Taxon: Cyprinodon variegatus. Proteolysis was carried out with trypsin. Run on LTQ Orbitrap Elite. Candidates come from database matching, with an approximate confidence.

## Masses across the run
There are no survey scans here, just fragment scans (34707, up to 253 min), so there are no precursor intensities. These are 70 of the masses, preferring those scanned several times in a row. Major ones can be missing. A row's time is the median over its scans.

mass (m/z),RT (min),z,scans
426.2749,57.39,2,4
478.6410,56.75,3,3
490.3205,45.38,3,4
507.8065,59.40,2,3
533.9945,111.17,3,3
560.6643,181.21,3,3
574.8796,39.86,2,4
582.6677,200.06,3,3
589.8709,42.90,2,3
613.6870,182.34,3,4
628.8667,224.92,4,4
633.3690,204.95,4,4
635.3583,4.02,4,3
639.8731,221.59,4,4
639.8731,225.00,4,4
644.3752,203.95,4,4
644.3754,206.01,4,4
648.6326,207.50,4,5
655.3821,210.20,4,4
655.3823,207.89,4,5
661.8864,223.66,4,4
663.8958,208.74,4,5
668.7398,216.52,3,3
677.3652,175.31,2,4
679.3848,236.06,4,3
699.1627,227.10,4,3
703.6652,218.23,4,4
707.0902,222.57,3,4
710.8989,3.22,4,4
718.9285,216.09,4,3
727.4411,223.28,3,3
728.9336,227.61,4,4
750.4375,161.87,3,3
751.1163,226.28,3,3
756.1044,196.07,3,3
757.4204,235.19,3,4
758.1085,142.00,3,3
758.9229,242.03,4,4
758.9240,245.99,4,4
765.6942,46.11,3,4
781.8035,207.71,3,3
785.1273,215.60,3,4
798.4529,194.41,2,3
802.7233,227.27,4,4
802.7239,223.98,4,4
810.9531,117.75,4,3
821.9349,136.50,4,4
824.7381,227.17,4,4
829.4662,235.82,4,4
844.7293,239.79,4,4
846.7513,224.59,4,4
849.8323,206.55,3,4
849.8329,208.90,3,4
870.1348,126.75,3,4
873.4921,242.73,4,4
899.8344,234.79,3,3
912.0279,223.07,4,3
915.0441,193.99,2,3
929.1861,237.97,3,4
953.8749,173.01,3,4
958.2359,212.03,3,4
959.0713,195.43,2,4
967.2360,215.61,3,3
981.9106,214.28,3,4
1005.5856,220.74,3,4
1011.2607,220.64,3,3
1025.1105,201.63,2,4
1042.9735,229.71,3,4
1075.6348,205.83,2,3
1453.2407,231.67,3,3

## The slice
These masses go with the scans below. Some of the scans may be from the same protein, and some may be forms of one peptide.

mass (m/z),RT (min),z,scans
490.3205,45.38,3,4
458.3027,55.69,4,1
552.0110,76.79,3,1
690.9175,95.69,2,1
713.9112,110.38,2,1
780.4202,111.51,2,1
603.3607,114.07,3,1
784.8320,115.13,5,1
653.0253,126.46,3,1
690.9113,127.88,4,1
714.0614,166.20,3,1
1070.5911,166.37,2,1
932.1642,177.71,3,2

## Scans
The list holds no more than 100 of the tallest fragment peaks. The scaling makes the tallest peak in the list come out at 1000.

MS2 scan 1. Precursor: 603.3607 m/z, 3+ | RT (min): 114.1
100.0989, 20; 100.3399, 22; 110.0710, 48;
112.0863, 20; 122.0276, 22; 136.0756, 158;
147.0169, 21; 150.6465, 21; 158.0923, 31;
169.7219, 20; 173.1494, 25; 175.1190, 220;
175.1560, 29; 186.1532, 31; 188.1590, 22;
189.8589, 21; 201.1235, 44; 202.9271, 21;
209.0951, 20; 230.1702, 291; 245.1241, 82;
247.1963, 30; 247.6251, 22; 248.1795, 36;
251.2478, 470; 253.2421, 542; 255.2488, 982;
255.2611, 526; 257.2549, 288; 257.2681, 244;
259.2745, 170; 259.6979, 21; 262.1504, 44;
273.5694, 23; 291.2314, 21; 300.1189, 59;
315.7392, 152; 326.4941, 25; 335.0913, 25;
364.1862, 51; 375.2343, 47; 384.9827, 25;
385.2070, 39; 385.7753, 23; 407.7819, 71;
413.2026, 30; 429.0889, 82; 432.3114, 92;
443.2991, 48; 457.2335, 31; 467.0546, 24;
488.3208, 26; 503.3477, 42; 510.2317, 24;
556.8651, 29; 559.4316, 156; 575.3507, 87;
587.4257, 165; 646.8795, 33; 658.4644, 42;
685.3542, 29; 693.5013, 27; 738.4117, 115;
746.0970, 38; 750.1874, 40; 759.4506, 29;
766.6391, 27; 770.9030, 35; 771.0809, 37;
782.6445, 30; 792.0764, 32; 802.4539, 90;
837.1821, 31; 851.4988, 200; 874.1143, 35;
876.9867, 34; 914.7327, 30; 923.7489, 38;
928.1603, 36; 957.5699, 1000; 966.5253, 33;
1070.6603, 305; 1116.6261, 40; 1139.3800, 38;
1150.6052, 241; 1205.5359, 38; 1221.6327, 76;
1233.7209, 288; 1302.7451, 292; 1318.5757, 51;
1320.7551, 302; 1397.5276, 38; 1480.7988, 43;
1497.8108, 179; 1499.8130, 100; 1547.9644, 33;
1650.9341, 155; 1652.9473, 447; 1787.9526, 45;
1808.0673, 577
Fragment assignments: [(175.1190, "y_1"), (262.1504, "y_2"), (375.2343, "y_3"), (488.3208, "y_4"), (575.3507, "y_5"), (738.4117, "y_6"), (851.4988, "y_7"), (966.5253, "y_8"), (1150.6052, "y_10"), (1221.6327, "y_11"), (587.4257, "b_1"), (658.4644, "b_2"), (957.5699, "b_5"), (1070.6603, "b_6"), (1233.7209, "b_7"), (1320.7551, "b_8"), (158.0923, "y_1-NH3"), (245.1241, "y_2-NH3"), (1302.7451, "b_8-H2O"), (559.4316, "a_1"), (1808.0673, "prec"), (300.1189, "int(PSD)"), (364.1862, "int(LYS)"), (413.2026, "int(PSDL)"), (112.0863, "R-NH3 immonium"), (136.0756, "Y immonium"), (230.1702, "whole tag")]
Match: (+229.16)-K(+229.16)APSDLYSIISR (high, 99%)
Source protein: Calpain-1 catalytic subunit (A0A3Q2DRA6)

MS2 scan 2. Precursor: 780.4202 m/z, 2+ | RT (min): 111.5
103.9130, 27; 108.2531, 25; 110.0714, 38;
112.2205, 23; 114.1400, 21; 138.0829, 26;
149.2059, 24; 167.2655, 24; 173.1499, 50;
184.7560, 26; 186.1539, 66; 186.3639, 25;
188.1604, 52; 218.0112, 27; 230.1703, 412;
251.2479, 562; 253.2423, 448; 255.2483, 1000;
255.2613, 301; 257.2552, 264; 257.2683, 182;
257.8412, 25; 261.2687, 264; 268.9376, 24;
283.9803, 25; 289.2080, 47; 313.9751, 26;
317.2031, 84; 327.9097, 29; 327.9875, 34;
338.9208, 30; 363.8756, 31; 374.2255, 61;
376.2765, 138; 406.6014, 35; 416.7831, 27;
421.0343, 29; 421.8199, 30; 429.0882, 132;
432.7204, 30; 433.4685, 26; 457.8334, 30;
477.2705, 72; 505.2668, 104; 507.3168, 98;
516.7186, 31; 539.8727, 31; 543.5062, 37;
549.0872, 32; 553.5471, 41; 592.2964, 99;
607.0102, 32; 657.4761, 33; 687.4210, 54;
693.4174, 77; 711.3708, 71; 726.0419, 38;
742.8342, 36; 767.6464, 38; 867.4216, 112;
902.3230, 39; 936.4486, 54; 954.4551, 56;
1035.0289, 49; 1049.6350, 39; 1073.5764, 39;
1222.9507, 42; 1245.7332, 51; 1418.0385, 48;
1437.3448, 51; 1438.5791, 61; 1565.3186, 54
Fragment assignments: [(376.2765, "y_1"), (507.3168, "y_2"), (693.4174, "y_4"), (317.2031, "b_1"), (374.2255, "b_2"), (505.2668, "b_3"), (592.2964, "b_4"), (867.4216, "b_6"), (954.4551, "b_7"), (936.4486, "b_7-H2O"), (289.2080, "a_1"), (477.2705, "a_3"), (230.1703, "whole tag")]
Match: (+229.16)-SGMSFQSVMK(+229.16) (high, 99%)
Source protein: Heterochromatin protein 1-binding protein 3 (A0A3Q2GM78)

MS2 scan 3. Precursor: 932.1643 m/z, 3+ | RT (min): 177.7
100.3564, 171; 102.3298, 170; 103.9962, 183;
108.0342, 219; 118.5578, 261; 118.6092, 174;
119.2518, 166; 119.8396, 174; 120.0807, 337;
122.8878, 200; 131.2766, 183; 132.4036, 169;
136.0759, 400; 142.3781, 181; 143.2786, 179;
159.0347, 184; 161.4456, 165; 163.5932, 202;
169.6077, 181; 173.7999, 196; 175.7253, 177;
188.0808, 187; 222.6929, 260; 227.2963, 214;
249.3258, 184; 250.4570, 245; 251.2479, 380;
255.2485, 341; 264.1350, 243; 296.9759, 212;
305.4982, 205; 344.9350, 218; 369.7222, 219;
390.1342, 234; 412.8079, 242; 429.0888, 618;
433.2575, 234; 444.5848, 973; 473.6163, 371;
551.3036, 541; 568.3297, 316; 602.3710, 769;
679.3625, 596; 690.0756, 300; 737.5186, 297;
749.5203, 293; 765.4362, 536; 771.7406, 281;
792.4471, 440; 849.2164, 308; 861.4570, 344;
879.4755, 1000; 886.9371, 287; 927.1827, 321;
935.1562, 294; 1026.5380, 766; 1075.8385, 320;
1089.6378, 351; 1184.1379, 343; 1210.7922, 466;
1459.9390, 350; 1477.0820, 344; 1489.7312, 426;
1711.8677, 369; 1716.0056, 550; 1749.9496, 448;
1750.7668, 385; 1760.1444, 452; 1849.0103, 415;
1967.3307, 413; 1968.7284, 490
Fragment assignments: [(602.3710, "y_3"), (765.4362, "y_4"), (551.3036, "b_3"), (679.3625, "b_4"), (792.4471, "b_5"), (879.4755, "b_6"), (1026.5380, "b_7"), (120.0807, "F immonium"), (136.0759, "Y immonium")]
Match: (+229.16)-GTYQLSFPFYPSPTTLYPEK(+229.16) (fairly high, 90%)
Source protein: Heterochromatin protein 1-binding protein 3 (A0A3Q2GM78)

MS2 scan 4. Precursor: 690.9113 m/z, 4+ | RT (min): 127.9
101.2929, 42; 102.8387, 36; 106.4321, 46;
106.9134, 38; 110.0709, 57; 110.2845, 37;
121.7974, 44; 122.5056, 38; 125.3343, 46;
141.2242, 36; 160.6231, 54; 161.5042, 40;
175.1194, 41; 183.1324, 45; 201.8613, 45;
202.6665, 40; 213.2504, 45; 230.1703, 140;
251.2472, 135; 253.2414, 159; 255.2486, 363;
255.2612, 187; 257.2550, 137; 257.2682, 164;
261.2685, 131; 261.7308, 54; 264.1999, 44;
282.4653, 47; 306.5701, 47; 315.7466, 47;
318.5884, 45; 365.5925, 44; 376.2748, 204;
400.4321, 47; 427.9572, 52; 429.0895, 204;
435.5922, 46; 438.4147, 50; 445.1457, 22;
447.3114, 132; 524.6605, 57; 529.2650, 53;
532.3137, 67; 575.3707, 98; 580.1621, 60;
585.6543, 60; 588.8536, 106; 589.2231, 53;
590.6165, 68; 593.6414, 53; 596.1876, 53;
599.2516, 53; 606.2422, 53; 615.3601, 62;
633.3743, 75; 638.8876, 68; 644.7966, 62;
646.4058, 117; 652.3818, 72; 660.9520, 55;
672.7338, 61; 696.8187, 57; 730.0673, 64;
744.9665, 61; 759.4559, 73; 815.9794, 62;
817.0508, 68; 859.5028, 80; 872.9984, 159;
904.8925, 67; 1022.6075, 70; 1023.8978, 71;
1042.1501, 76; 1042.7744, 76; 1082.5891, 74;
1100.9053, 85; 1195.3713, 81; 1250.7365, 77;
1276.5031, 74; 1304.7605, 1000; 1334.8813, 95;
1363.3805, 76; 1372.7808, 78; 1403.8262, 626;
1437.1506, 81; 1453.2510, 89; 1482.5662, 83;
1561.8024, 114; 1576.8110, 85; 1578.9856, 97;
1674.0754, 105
Fragment assignments: [(376.2748, "y_1"), (447.3114, "y_2"), (575.3707, "y_3"), (646.4058, "y_4"), (532.3137, "b_5(2+)"), (588.8536, "b_6(2+)"), (1304.7605, "b_7"), (1403.8262, "b_8"), (815.9794, "b_11(2+)"), (872.9984, "b_12(2+)"), (230.1703, "whole tag")]
Match: (+229.16)-EK(+229.16)YPSLQVIGGNVVTAAQAK(+229.16) (high, 99%)
Source protein: Inosine-5'-monophosphate dehydrogenase (IMPDH, A0A3Q2FFV4)

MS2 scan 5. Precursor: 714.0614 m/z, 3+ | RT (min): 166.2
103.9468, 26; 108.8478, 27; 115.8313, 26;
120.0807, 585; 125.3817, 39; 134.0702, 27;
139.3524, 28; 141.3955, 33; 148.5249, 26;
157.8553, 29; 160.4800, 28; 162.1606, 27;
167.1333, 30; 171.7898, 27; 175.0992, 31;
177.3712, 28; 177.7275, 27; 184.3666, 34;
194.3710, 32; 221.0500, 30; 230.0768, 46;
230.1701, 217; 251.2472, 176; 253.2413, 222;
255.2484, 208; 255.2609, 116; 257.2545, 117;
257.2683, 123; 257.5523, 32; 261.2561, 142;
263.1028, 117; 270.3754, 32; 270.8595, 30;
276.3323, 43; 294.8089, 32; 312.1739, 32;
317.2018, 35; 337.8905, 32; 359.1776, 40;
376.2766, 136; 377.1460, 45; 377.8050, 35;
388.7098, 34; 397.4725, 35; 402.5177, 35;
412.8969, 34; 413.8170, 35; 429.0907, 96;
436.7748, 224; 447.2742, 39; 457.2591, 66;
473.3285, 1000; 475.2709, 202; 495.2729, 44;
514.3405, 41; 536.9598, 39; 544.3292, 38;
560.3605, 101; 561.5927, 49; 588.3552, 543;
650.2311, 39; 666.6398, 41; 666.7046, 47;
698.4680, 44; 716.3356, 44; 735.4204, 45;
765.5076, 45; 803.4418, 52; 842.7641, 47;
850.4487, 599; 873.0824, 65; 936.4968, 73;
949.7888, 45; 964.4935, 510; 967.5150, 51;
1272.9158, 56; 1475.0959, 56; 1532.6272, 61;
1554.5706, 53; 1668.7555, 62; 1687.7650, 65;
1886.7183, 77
Fragment assignments: [(376.2766, "y_1"), (473.3285, "y_2"), (803.4418, "y_5"), (317.2018, "b_1"), (475.2709, "b_3"), (588.3552, "b_4"), (735.4204, "b_5"), (850.4487, "b_6"), (964.4935, "b_7"), (457.2591, "b_3-H2O"), (447.2742, "a_3"), (560.3605, "a_4"), (936.4968, "a_7"), (230.0768, "int(DN)"), (263.1028, "int(FD)"), (377.1460, "int(FDN)"), (120.0807, "F immonium"), (230.1701, "whole tag")]
Match: (+229.16)-SGTIFDNFLITNDPK(+229.16) (high, 99%)
Source protein: Calreticulin (A0A3Q2DK11)

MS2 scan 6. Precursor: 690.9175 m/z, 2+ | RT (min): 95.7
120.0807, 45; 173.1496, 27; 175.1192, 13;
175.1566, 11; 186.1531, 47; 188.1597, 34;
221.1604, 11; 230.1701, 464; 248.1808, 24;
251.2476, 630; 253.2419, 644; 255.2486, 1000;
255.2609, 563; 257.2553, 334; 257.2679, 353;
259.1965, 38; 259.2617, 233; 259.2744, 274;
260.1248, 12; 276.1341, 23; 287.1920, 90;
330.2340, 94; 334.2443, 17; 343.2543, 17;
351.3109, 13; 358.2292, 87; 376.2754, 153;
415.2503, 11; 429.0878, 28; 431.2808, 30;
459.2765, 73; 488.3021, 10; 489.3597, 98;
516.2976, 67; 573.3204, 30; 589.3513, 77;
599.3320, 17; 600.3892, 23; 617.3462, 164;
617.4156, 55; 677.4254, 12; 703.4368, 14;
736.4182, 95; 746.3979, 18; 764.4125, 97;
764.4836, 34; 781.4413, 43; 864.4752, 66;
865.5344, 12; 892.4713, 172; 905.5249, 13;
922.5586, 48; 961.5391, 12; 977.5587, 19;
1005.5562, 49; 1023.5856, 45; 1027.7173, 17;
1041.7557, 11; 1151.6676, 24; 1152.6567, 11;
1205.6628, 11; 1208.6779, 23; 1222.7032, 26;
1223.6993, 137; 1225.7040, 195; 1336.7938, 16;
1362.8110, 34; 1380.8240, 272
Fragment assignments: [(376.2754, "y_1"), (489.3597, "y_2"), (617.4156, "y_3"), (764.4836, "y_4"), (865.5344, "y_5"), (922.5586, "y_6"), (287.1920, "b_1"), (358.2292, "b_2"), (459.2765, "b_3"), (516.2976, "b_4"), (617.3462, "b_5"), (764.4125, "b_6"), (892.4713, "b_7"), (1005.5562, "b_8"), (600.3892, "y_3-NH3"), (905.5249, "y_6-NH3"), (599.3320, "b_5-H2O"), (746.3979, "b_6-H2O"), (259.1965, "a_1"), (330.2340, "a_2"), (431.2808, "a_3"), (488.3021, "a_4"), (589.3513, "a_5"), (736.4182, "a_6"), (864.4752, "a_7"), (977.5587, "a_8"), (1380.8240, "prec"), (260.1248, "int(TGT)"), (120.0807, "F immonium"), (230.1701, "whole tag")]
Match: (+229.16)-GATGTFQLK(+229.16) (high, 99%)
Source protein: Heterochromatin protein 1-binding protein 3 (A0A3Q2GM78)

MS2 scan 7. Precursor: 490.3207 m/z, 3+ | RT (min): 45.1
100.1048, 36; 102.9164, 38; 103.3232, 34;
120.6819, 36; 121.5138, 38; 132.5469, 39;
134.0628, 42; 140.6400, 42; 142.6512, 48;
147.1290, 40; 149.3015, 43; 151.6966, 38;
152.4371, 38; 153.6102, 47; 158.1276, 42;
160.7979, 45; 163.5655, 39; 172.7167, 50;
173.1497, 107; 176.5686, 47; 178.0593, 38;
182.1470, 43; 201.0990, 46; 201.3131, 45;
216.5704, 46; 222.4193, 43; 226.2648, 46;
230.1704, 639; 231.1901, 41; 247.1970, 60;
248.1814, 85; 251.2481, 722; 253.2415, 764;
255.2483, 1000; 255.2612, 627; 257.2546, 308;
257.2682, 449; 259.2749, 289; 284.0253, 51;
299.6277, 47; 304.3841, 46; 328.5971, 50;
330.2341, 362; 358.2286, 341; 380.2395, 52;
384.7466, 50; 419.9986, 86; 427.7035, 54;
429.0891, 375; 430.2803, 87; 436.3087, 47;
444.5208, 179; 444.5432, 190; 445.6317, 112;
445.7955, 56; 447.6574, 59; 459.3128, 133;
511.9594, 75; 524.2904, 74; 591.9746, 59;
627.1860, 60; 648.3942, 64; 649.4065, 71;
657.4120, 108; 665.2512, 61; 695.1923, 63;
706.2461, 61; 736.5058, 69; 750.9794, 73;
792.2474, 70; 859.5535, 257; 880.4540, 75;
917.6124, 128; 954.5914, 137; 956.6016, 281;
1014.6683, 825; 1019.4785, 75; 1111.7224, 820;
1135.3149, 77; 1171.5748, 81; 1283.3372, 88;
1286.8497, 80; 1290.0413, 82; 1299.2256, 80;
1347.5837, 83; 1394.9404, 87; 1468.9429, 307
Fragment assignments: no ion series assigned
Match: unassigned

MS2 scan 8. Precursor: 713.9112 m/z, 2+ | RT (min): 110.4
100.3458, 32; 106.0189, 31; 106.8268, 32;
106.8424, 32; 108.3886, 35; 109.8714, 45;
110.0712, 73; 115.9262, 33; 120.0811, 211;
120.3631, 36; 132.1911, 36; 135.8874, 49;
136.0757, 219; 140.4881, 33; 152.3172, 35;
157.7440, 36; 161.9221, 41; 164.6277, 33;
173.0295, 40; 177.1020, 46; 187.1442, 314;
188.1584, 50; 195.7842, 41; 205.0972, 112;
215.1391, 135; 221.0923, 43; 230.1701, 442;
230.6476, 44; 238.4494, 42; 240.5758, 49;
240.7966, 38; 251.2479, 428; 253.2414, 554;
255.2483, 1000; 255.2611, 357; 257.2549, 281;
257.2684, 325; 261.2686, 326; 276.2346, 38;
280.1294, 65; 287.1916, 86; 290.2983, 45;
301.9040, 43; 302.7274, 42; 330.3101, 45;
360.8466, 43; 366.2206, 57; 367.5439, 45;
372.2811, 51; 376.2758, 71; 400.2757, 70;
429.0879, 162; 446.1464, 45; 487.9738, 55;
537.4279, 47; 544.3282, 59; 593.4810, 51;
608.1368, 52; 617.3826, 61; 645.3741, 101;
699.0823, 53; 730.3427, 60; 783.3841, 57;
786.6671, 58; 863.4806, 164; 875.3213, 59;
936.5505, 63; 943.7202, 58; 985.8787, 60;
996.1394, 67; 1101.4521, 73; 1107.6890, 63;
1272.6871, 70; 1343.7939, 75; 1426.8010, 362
Fragment assignments: [(376.2758, "y_1"), (287.1916, "b_1"), (400.2757, "b_2"), (544.3282, "b_4"), (645.3741, "b_5"), (863.4806, "b_7"), (372.2811, "a_2"), (617.3826, "a_5"), (120.0811, "F immonium"), (230.1701, "whole tag")]
Match: (+229.16)-GLSGTFAMGK(+229.16) (medium, 65%); alternatively anything else (very low, 35%)
Source protein: Heterochromatin protein 1-binding protein 3 (A0A3Q2GM78), if the peptide is right

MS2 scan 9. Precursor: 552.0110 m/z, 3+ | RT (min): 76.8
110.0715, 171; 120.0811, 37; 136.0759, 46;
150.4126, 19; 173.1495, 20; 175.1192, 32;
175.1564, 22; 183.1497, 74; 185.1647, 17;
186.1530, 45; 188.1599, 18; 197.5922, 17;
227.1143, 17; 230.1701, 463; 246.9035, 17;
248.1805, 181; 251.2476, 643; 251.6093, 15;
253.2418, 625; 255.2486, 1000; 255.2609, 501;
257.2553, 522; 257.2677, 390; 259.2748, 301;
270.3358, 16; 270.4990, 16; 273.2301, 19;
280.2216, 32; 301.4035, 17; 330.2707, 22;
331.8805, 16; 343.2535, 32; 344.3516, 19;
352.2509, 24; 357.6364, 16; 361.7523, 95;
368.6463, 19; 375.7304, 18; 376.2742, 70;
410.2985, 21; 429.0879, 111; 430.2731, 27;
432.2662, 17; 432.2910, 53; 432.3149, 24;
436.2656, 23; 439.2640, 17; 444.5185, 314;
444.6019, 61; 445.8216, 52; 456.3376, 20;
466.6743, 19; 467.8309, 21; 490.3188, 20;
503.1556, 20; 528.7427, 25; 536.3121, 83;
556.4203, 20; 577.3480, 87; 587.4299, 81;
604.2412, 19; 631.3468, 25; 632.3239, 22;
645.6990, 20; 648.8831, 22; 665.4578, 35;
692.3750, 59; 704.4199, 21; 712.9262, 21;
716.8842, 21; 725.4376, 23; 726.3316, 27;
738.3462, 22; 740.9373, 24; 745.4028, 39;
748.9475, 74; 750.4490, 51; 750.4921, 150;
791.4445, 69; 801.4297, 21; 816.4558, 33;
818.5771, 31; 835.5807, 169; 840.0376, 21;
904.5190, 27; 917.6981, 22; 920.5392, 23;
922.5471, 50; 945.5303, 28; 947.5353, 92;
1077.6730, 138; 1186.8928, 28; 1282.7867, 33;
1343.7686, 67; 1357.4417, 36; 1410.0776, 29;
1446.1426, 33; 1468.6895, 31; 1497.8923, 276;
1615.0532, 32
Fragment assignments: [(376.2742, "y_1"), (490.3188, "y_2"), (577.3480, "y_3"), (692.3750, "y_4"), (791.4445, "y_5"), (904.5190, "y_6"), (587.4299, "b_1"), (750.4921, "b_2"), (432.2910, "b_3(2+)"), (1077.6730, "b_5"), (835.5807, "a_3"), (136.0759, "Y immonium"), (230.1701, "whole tag")]
Match: (+229.16)-K(+229.16)YLVDSNK(+229.16) (fairly high, 90%)
Source protein: Heterochromatin protein 1-binding protein 3 (A0A3Q2GM78)

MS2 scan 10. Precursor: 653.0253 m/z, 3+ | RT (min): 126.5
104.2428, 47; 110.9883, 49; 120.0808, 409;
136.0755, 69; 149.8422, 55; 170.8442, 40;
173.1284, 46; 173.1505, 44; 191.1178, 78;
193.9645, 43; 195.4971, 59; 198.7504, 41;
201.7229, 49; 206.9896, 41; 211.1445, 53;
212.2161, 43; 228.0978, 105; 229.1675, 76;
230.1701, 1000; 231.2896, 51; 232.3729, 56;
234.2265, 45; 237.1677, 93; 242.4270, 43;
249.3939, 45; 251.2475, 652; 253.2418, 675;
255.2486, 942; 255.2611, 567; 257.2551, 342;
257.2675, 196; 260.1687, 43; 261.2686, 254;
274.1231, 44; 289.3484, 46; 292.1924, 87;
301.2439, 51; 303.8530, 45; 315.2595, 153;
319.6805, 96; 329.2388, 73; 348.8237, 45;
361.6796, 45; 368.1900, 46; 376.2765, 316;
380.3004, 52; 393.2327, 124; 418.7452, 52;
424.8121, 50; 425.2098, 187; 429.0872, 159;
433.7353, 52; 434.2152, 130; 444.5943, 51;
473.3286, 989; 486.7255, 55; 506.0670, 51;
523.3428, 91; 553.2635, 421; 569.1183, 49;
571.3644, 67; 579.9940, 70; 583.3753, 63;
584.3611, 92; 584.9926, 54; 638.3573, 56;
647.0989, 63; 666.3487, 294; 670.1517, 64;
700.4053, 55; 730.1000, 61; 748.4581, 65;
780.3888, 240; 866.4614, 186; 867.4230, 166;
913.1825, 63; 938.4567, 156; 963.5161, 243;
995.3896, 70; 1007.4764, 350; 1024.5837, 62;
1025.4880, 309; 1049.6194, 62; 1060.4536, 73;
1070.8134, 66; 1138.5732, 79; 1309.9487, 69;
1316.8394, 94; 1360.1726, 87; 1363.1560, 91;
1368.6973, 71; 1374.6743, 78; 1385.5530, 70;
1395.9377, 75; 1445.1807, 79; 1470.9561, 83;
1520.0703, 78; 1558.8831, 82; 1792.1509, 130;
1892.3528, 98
Fragment assignments: [(376.2765, "y_1"), (473.3286, "y_2"), (237.1677, "y_2(2+)"), (748.4581, "y_4"), (393.2327, "b_1"), (553.2635, "b_2"), (666.3487, "b_3"), (780.3888, "b_4"), (867.4230, "b_5"), (938.4567, "b_6"), (1025.4880, "b_7"), (1138.5732, "b_8"), (583.3753, "y_3-H2O"), (584.3611, "y_3-NH3"), (1007.4764, "b_7-H2O"), (638.3573, "a_3"), (120.0808, "F immonium"), (136.0755, "Y immonium"), (230.1701, "whole tag")]
Match: (+229.16)-YC(+57.02)INSASLAFQPK(+229.16) (high, 99%)
Source protein: Peptide-methionine (R)-S-oxide reductase (A0A3Q2EEG2)

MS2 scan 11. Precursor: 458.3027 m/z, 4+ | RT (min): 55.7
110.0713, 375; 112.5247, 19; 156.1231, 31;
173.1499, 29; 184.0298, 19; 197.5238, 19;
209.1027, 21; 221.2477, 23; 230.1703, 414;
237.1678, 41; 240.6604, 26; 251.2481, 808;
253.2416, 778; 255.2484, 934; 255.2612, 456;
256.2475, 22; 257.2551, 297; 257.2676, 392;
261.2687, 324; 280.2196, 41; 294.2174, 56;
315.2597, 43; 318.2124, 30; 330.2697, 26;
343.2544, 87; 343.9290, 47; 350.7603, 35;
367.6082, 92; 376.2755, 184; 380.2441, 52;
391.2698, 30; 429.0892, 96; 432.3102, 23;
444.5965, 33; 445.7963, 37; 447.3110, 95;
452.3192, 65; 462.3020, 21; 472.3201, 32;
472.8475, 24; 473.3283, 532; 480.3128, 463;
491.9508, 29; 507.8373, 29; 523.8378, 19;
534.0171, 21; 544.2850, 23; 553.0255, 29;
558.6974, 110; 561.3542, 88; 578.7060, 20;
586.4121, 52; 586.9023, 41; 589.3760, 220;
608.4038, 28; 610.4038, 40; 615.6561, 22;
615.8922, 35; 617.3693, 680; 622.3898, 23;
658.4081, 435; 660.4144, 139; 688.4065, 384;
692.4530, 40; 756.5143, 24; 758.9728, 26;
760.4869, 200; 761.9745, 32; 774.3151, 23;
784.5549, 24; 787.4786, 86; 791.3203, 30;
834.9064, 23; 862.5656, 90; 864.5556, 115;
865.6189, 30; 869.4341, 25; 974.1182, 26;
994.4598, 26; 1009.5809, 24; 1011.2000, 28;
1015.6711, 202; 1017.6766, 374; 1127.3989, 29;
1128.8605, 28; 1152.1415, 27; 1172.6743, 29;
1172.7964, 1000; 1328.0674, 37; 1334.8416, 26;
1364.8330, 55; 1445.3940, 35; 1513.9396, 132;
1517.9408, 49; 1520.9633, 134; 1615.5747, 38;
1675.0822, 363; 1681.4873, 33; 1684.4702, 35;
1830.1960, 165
Fragment assignments: [(376.2755, "y_1"), (447.3110, "y_2"), (561.3542, "y_3"), (658.4081, "y_4"), (622.3898, "y_7(2+)"), (294.2174, "b_1(2+)"), (350.7603, "b_2(2+)"), (1172.7964, "b_4"), (586.9023, "b_4(2+)"), (692.4530, "b_6(2+)"), (1830.1960, "prec"), (230.1703, "whole tag")]
Match: (+229.16)-K(+229.16)IK(+229.16)DPNAK(+229.16) (fairly high, 90%)
Source protein: Calreticulin (A0A3Q2DK11)
Looks chimeric with: (+229.16)-LHHAVIPK(+229.16) (3+, m/z 458.30): y_2 473.3283, b_2 480.3128, y_3 586.4121, b_3 617.3693, b_4 688.4065, y_5 756.5143, b_5 787.4786

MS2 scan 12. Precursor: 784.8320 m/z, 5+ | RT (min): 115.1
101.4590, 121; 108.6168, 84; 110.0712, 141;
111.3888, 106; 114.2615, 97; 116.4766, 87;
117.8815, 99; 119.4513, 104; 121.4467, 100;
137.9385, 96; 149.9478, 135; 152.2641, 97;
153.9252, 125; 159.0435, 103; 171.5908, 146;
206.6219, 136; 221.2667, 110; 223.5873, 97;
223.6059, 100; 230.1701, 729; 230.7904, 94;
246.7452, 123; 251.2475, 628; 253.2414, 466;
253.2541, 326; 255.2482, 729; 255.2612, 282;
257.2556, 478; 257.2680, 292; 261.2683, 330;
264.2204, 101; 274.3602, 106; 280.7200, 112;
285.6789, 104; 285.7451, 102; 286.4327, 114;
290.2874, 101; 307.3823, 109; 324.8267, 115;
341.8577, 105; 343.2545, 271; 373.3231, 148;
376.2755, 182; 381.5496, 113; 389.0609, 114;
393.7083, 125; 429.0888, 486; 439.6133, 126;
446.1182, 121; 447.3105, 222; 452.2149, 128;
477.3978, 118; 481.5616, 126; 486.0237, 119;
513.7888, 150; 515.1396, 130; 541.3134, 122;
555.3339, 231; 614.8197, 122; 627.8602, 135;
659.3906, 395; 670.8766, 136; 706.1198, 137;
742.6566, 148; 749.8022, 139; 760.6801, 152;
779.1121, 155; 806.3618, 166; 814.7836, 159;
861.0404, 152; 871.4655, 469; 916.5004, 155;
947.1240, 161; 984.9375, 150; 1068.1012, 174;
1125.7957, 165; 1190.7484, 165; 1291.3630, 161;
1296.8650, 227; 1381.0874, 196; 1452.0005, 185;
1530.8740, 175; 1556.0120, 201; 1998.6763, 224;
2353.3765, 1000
Fragment assignments: [(376.2755, "y_1"), (447.3105, "y_2"), (659.3906, "y_4"), (871.4655, "y_6"), (343.2545, "b_1"), (555.3339, "b_3"), (230.1701, "whole tag")]
Match: (+229.16)-IPDPDDK(+229.16)K(+229.16)PEDWDK(+229.16)PENIPDPDAK(+229.16) (fairly high, 90%)
Source protein: Calreticulin (A0A3Q2DK11)

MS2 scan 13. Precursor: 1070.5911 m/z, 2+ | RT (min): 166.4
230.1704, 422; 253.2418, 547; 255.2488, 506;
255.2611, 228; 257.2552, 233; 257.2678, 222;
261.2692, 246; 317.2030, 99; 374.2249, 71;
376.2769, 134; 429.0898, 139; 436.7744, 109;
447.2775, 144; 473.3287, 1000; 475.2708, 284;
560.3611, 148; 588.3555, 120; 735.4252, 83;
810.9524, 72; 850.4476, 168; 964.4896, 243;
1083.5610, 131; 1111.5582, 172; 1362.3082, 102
Same neutral mass as scan 5, in a different charge state and at about the same time. Recurring here: scan 5's b_1, b_3, b_4, b_5, b_6, b_7, y_1 and y_2.
Fragment assignments: [(376.2769, "y_1"), (473.3287, "y_2"), (317.2030, "b_1"), (374.2249, "b_2"), (475.2708, "b_3"), (588.3555, "b_4"), (735.4252, "b_5"), (850.4476, "b_6"), (964.4896, "b_7"), (1111.5582, "b_8"), (447.2775, "a_3"), (560.3611, "a_4"), (1083.5610, "a_8"), (230.1704, "whole tag")]
Match: (+229.16)-SGTIFDNFLITNDPK(+229.16) (high, 99%)
Source protein: Calreticulin (A0A3Q2DK11)

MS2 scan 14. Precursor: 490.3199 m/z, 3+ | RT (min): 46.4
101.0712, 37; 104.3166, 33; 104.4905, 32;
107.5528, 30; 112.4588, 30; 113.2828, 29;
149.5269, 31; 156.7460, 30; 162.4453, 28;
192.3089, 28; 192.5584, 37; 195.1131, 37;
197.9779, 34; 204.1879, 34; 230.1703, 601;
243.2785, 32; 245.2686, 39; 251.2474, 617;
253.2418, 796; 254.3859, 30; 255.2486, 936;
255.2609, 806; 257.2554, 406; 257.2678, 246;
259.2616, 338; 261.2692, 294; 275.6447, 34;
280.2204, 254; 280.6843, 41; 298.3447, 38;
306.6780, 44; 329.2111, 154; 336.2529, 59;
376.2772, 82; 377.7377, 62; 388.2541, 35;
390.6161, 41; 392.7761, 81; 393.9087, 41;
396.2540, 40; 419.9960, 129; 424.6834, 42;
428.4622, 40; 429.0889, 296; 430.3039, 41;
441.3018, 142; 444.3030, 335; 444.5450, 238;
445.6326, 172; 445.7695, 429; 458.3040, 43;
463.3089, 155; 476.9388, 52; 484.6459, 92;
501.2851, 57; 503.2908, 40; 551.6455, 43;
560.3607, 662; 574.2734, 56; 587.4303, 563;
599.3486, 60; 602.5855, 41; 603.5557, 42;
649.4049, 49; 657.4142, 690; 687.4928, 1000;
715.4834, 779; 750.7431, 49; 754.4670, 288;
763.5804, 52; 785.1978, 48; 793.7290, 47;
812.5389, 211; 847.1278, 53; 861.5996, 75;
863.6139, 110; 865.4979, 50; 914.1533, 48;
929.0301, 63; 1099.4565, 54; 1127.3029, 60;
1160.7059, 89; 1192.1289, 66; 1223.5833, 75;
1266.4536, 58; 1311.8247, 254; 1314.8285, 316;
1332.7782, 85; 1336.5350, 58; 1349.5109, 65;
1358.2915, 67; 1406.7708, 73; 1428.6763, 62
Fragment assignments: [(376.2772, "y_1"), (463.3089, "y_2"), (560.3607, "y_3"), (280.6843, "y_3(2+)"), (657.4142, "y_4"), (329.2111, "y_4(2+)"), (754.4670, "y_5"), (377.7377, "y_5(2+)"), (587.4303, "b_1"), (715.4834, "b_2"), (812.5389, "b_3"), (865.4979, "y_6-NH3"), (687.4928, "a_2"), (484.6459, "prec-NH3(3+)"), (101.0712, "Q immonium"), (230.1703, "whole tag")]
Match: (+229.16)-K(+229.16)QPPPSK(+229.16) (high, 99%)
Source protein: Heterochromatin protein 1-binding protein 3 (A0A3Q2GM78)

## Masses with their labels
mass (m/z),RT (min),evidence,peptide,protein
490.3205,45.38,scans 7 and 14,(+229.16)-K(+229.16)QPPPSK(+229.16),Heterochromatin protein 1-binding protein 3 (A0A3Q2GM78)
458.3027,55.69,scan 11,(+229.16)-K(+229.16)IK(+229.16)DPNAK(+229.16),Calreticulin (A0A3Q2DK11)
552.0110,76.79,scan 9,(+229.16)-K(+229.16)YLVDSNK(+229.16),Heterochromatin protein 1-binding protein 3 (A0A3Q2GM78)
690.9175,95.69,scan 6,(+229.16)-GATGTFQLK(+229.16),Heterochromatin protein 1-binding protein 3 (A0A3Q2GM78)
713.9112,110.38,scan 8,(+229.16)-GLSGTFAMGK(+229.16) (uncertain),"Heterochromatin protein 1-binding protein 3 (A0A3Q2GM78), if the peptide is right"
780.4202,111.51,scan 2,(+229.16)-SGMSFQSVMK(+229.16),Heterochromatin protein 1-binding protein 3 (A0A3Q2GM78)
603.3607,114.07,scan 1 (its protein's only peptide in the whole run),(+229.16)-K(+229.16)APSDLYSIISR,Calpain-1 catalytic subunit (A0A3Q2DRA6) (rests on one peptide)
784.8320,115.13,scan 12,(+229.16)-IPDPDDK(+229.16)K(+229.16)PEDWDK(+229.16)PENIPDPDAK(+229.16),Calreticulin (A0A3Q2DK11)
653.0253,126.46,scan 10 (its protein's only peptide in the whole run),(+229.16)-YC(+57.02)INSASLAFQPK(+229.16),Peptide-methionine (R)-S-oxide reductase (A0A3Q2EEG2) (rests on one peptide)
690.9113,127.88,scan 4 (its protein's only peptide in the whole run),(+229.16)-EK(+229.16)YPSLQVIGGNVVTAAQAK(+229.16),IMPDH (rests on one peptide)
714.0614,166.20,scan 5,(+229.16)-SGTIFDNFLITNDPK(+229.16),Calreticulin (A0A3Q2DK11)
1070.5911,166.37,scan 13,(+229.16)-SGTIFDNFLITNDPK(+229.16),Calreticulin (A0A3Q2DK11)
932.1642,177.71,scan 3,(+229.16)-GTYQLSFPFYPSPTTLYPEK(+229.16),Heterochromatin protein 1-binding protein 3 (A0A3Q2GM78)

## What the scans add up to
- Scans 2, 3, 6, 9 and 14: 5 peptides of Heterochromatin protein 1-binding protein 3 (A0A3Q2GM78). These scans cover residues 159-168, 215-221, 293-301, 338-345 and 379-398 of its 628 residues. Scan 8 may belong here too.
- Scans 5, 11, 12 and 13: 3 peptides of Calreticulin (A0A3Q2DK11). These scans cover residues 208-215, 226-249 and 324-338 of its 428 residues.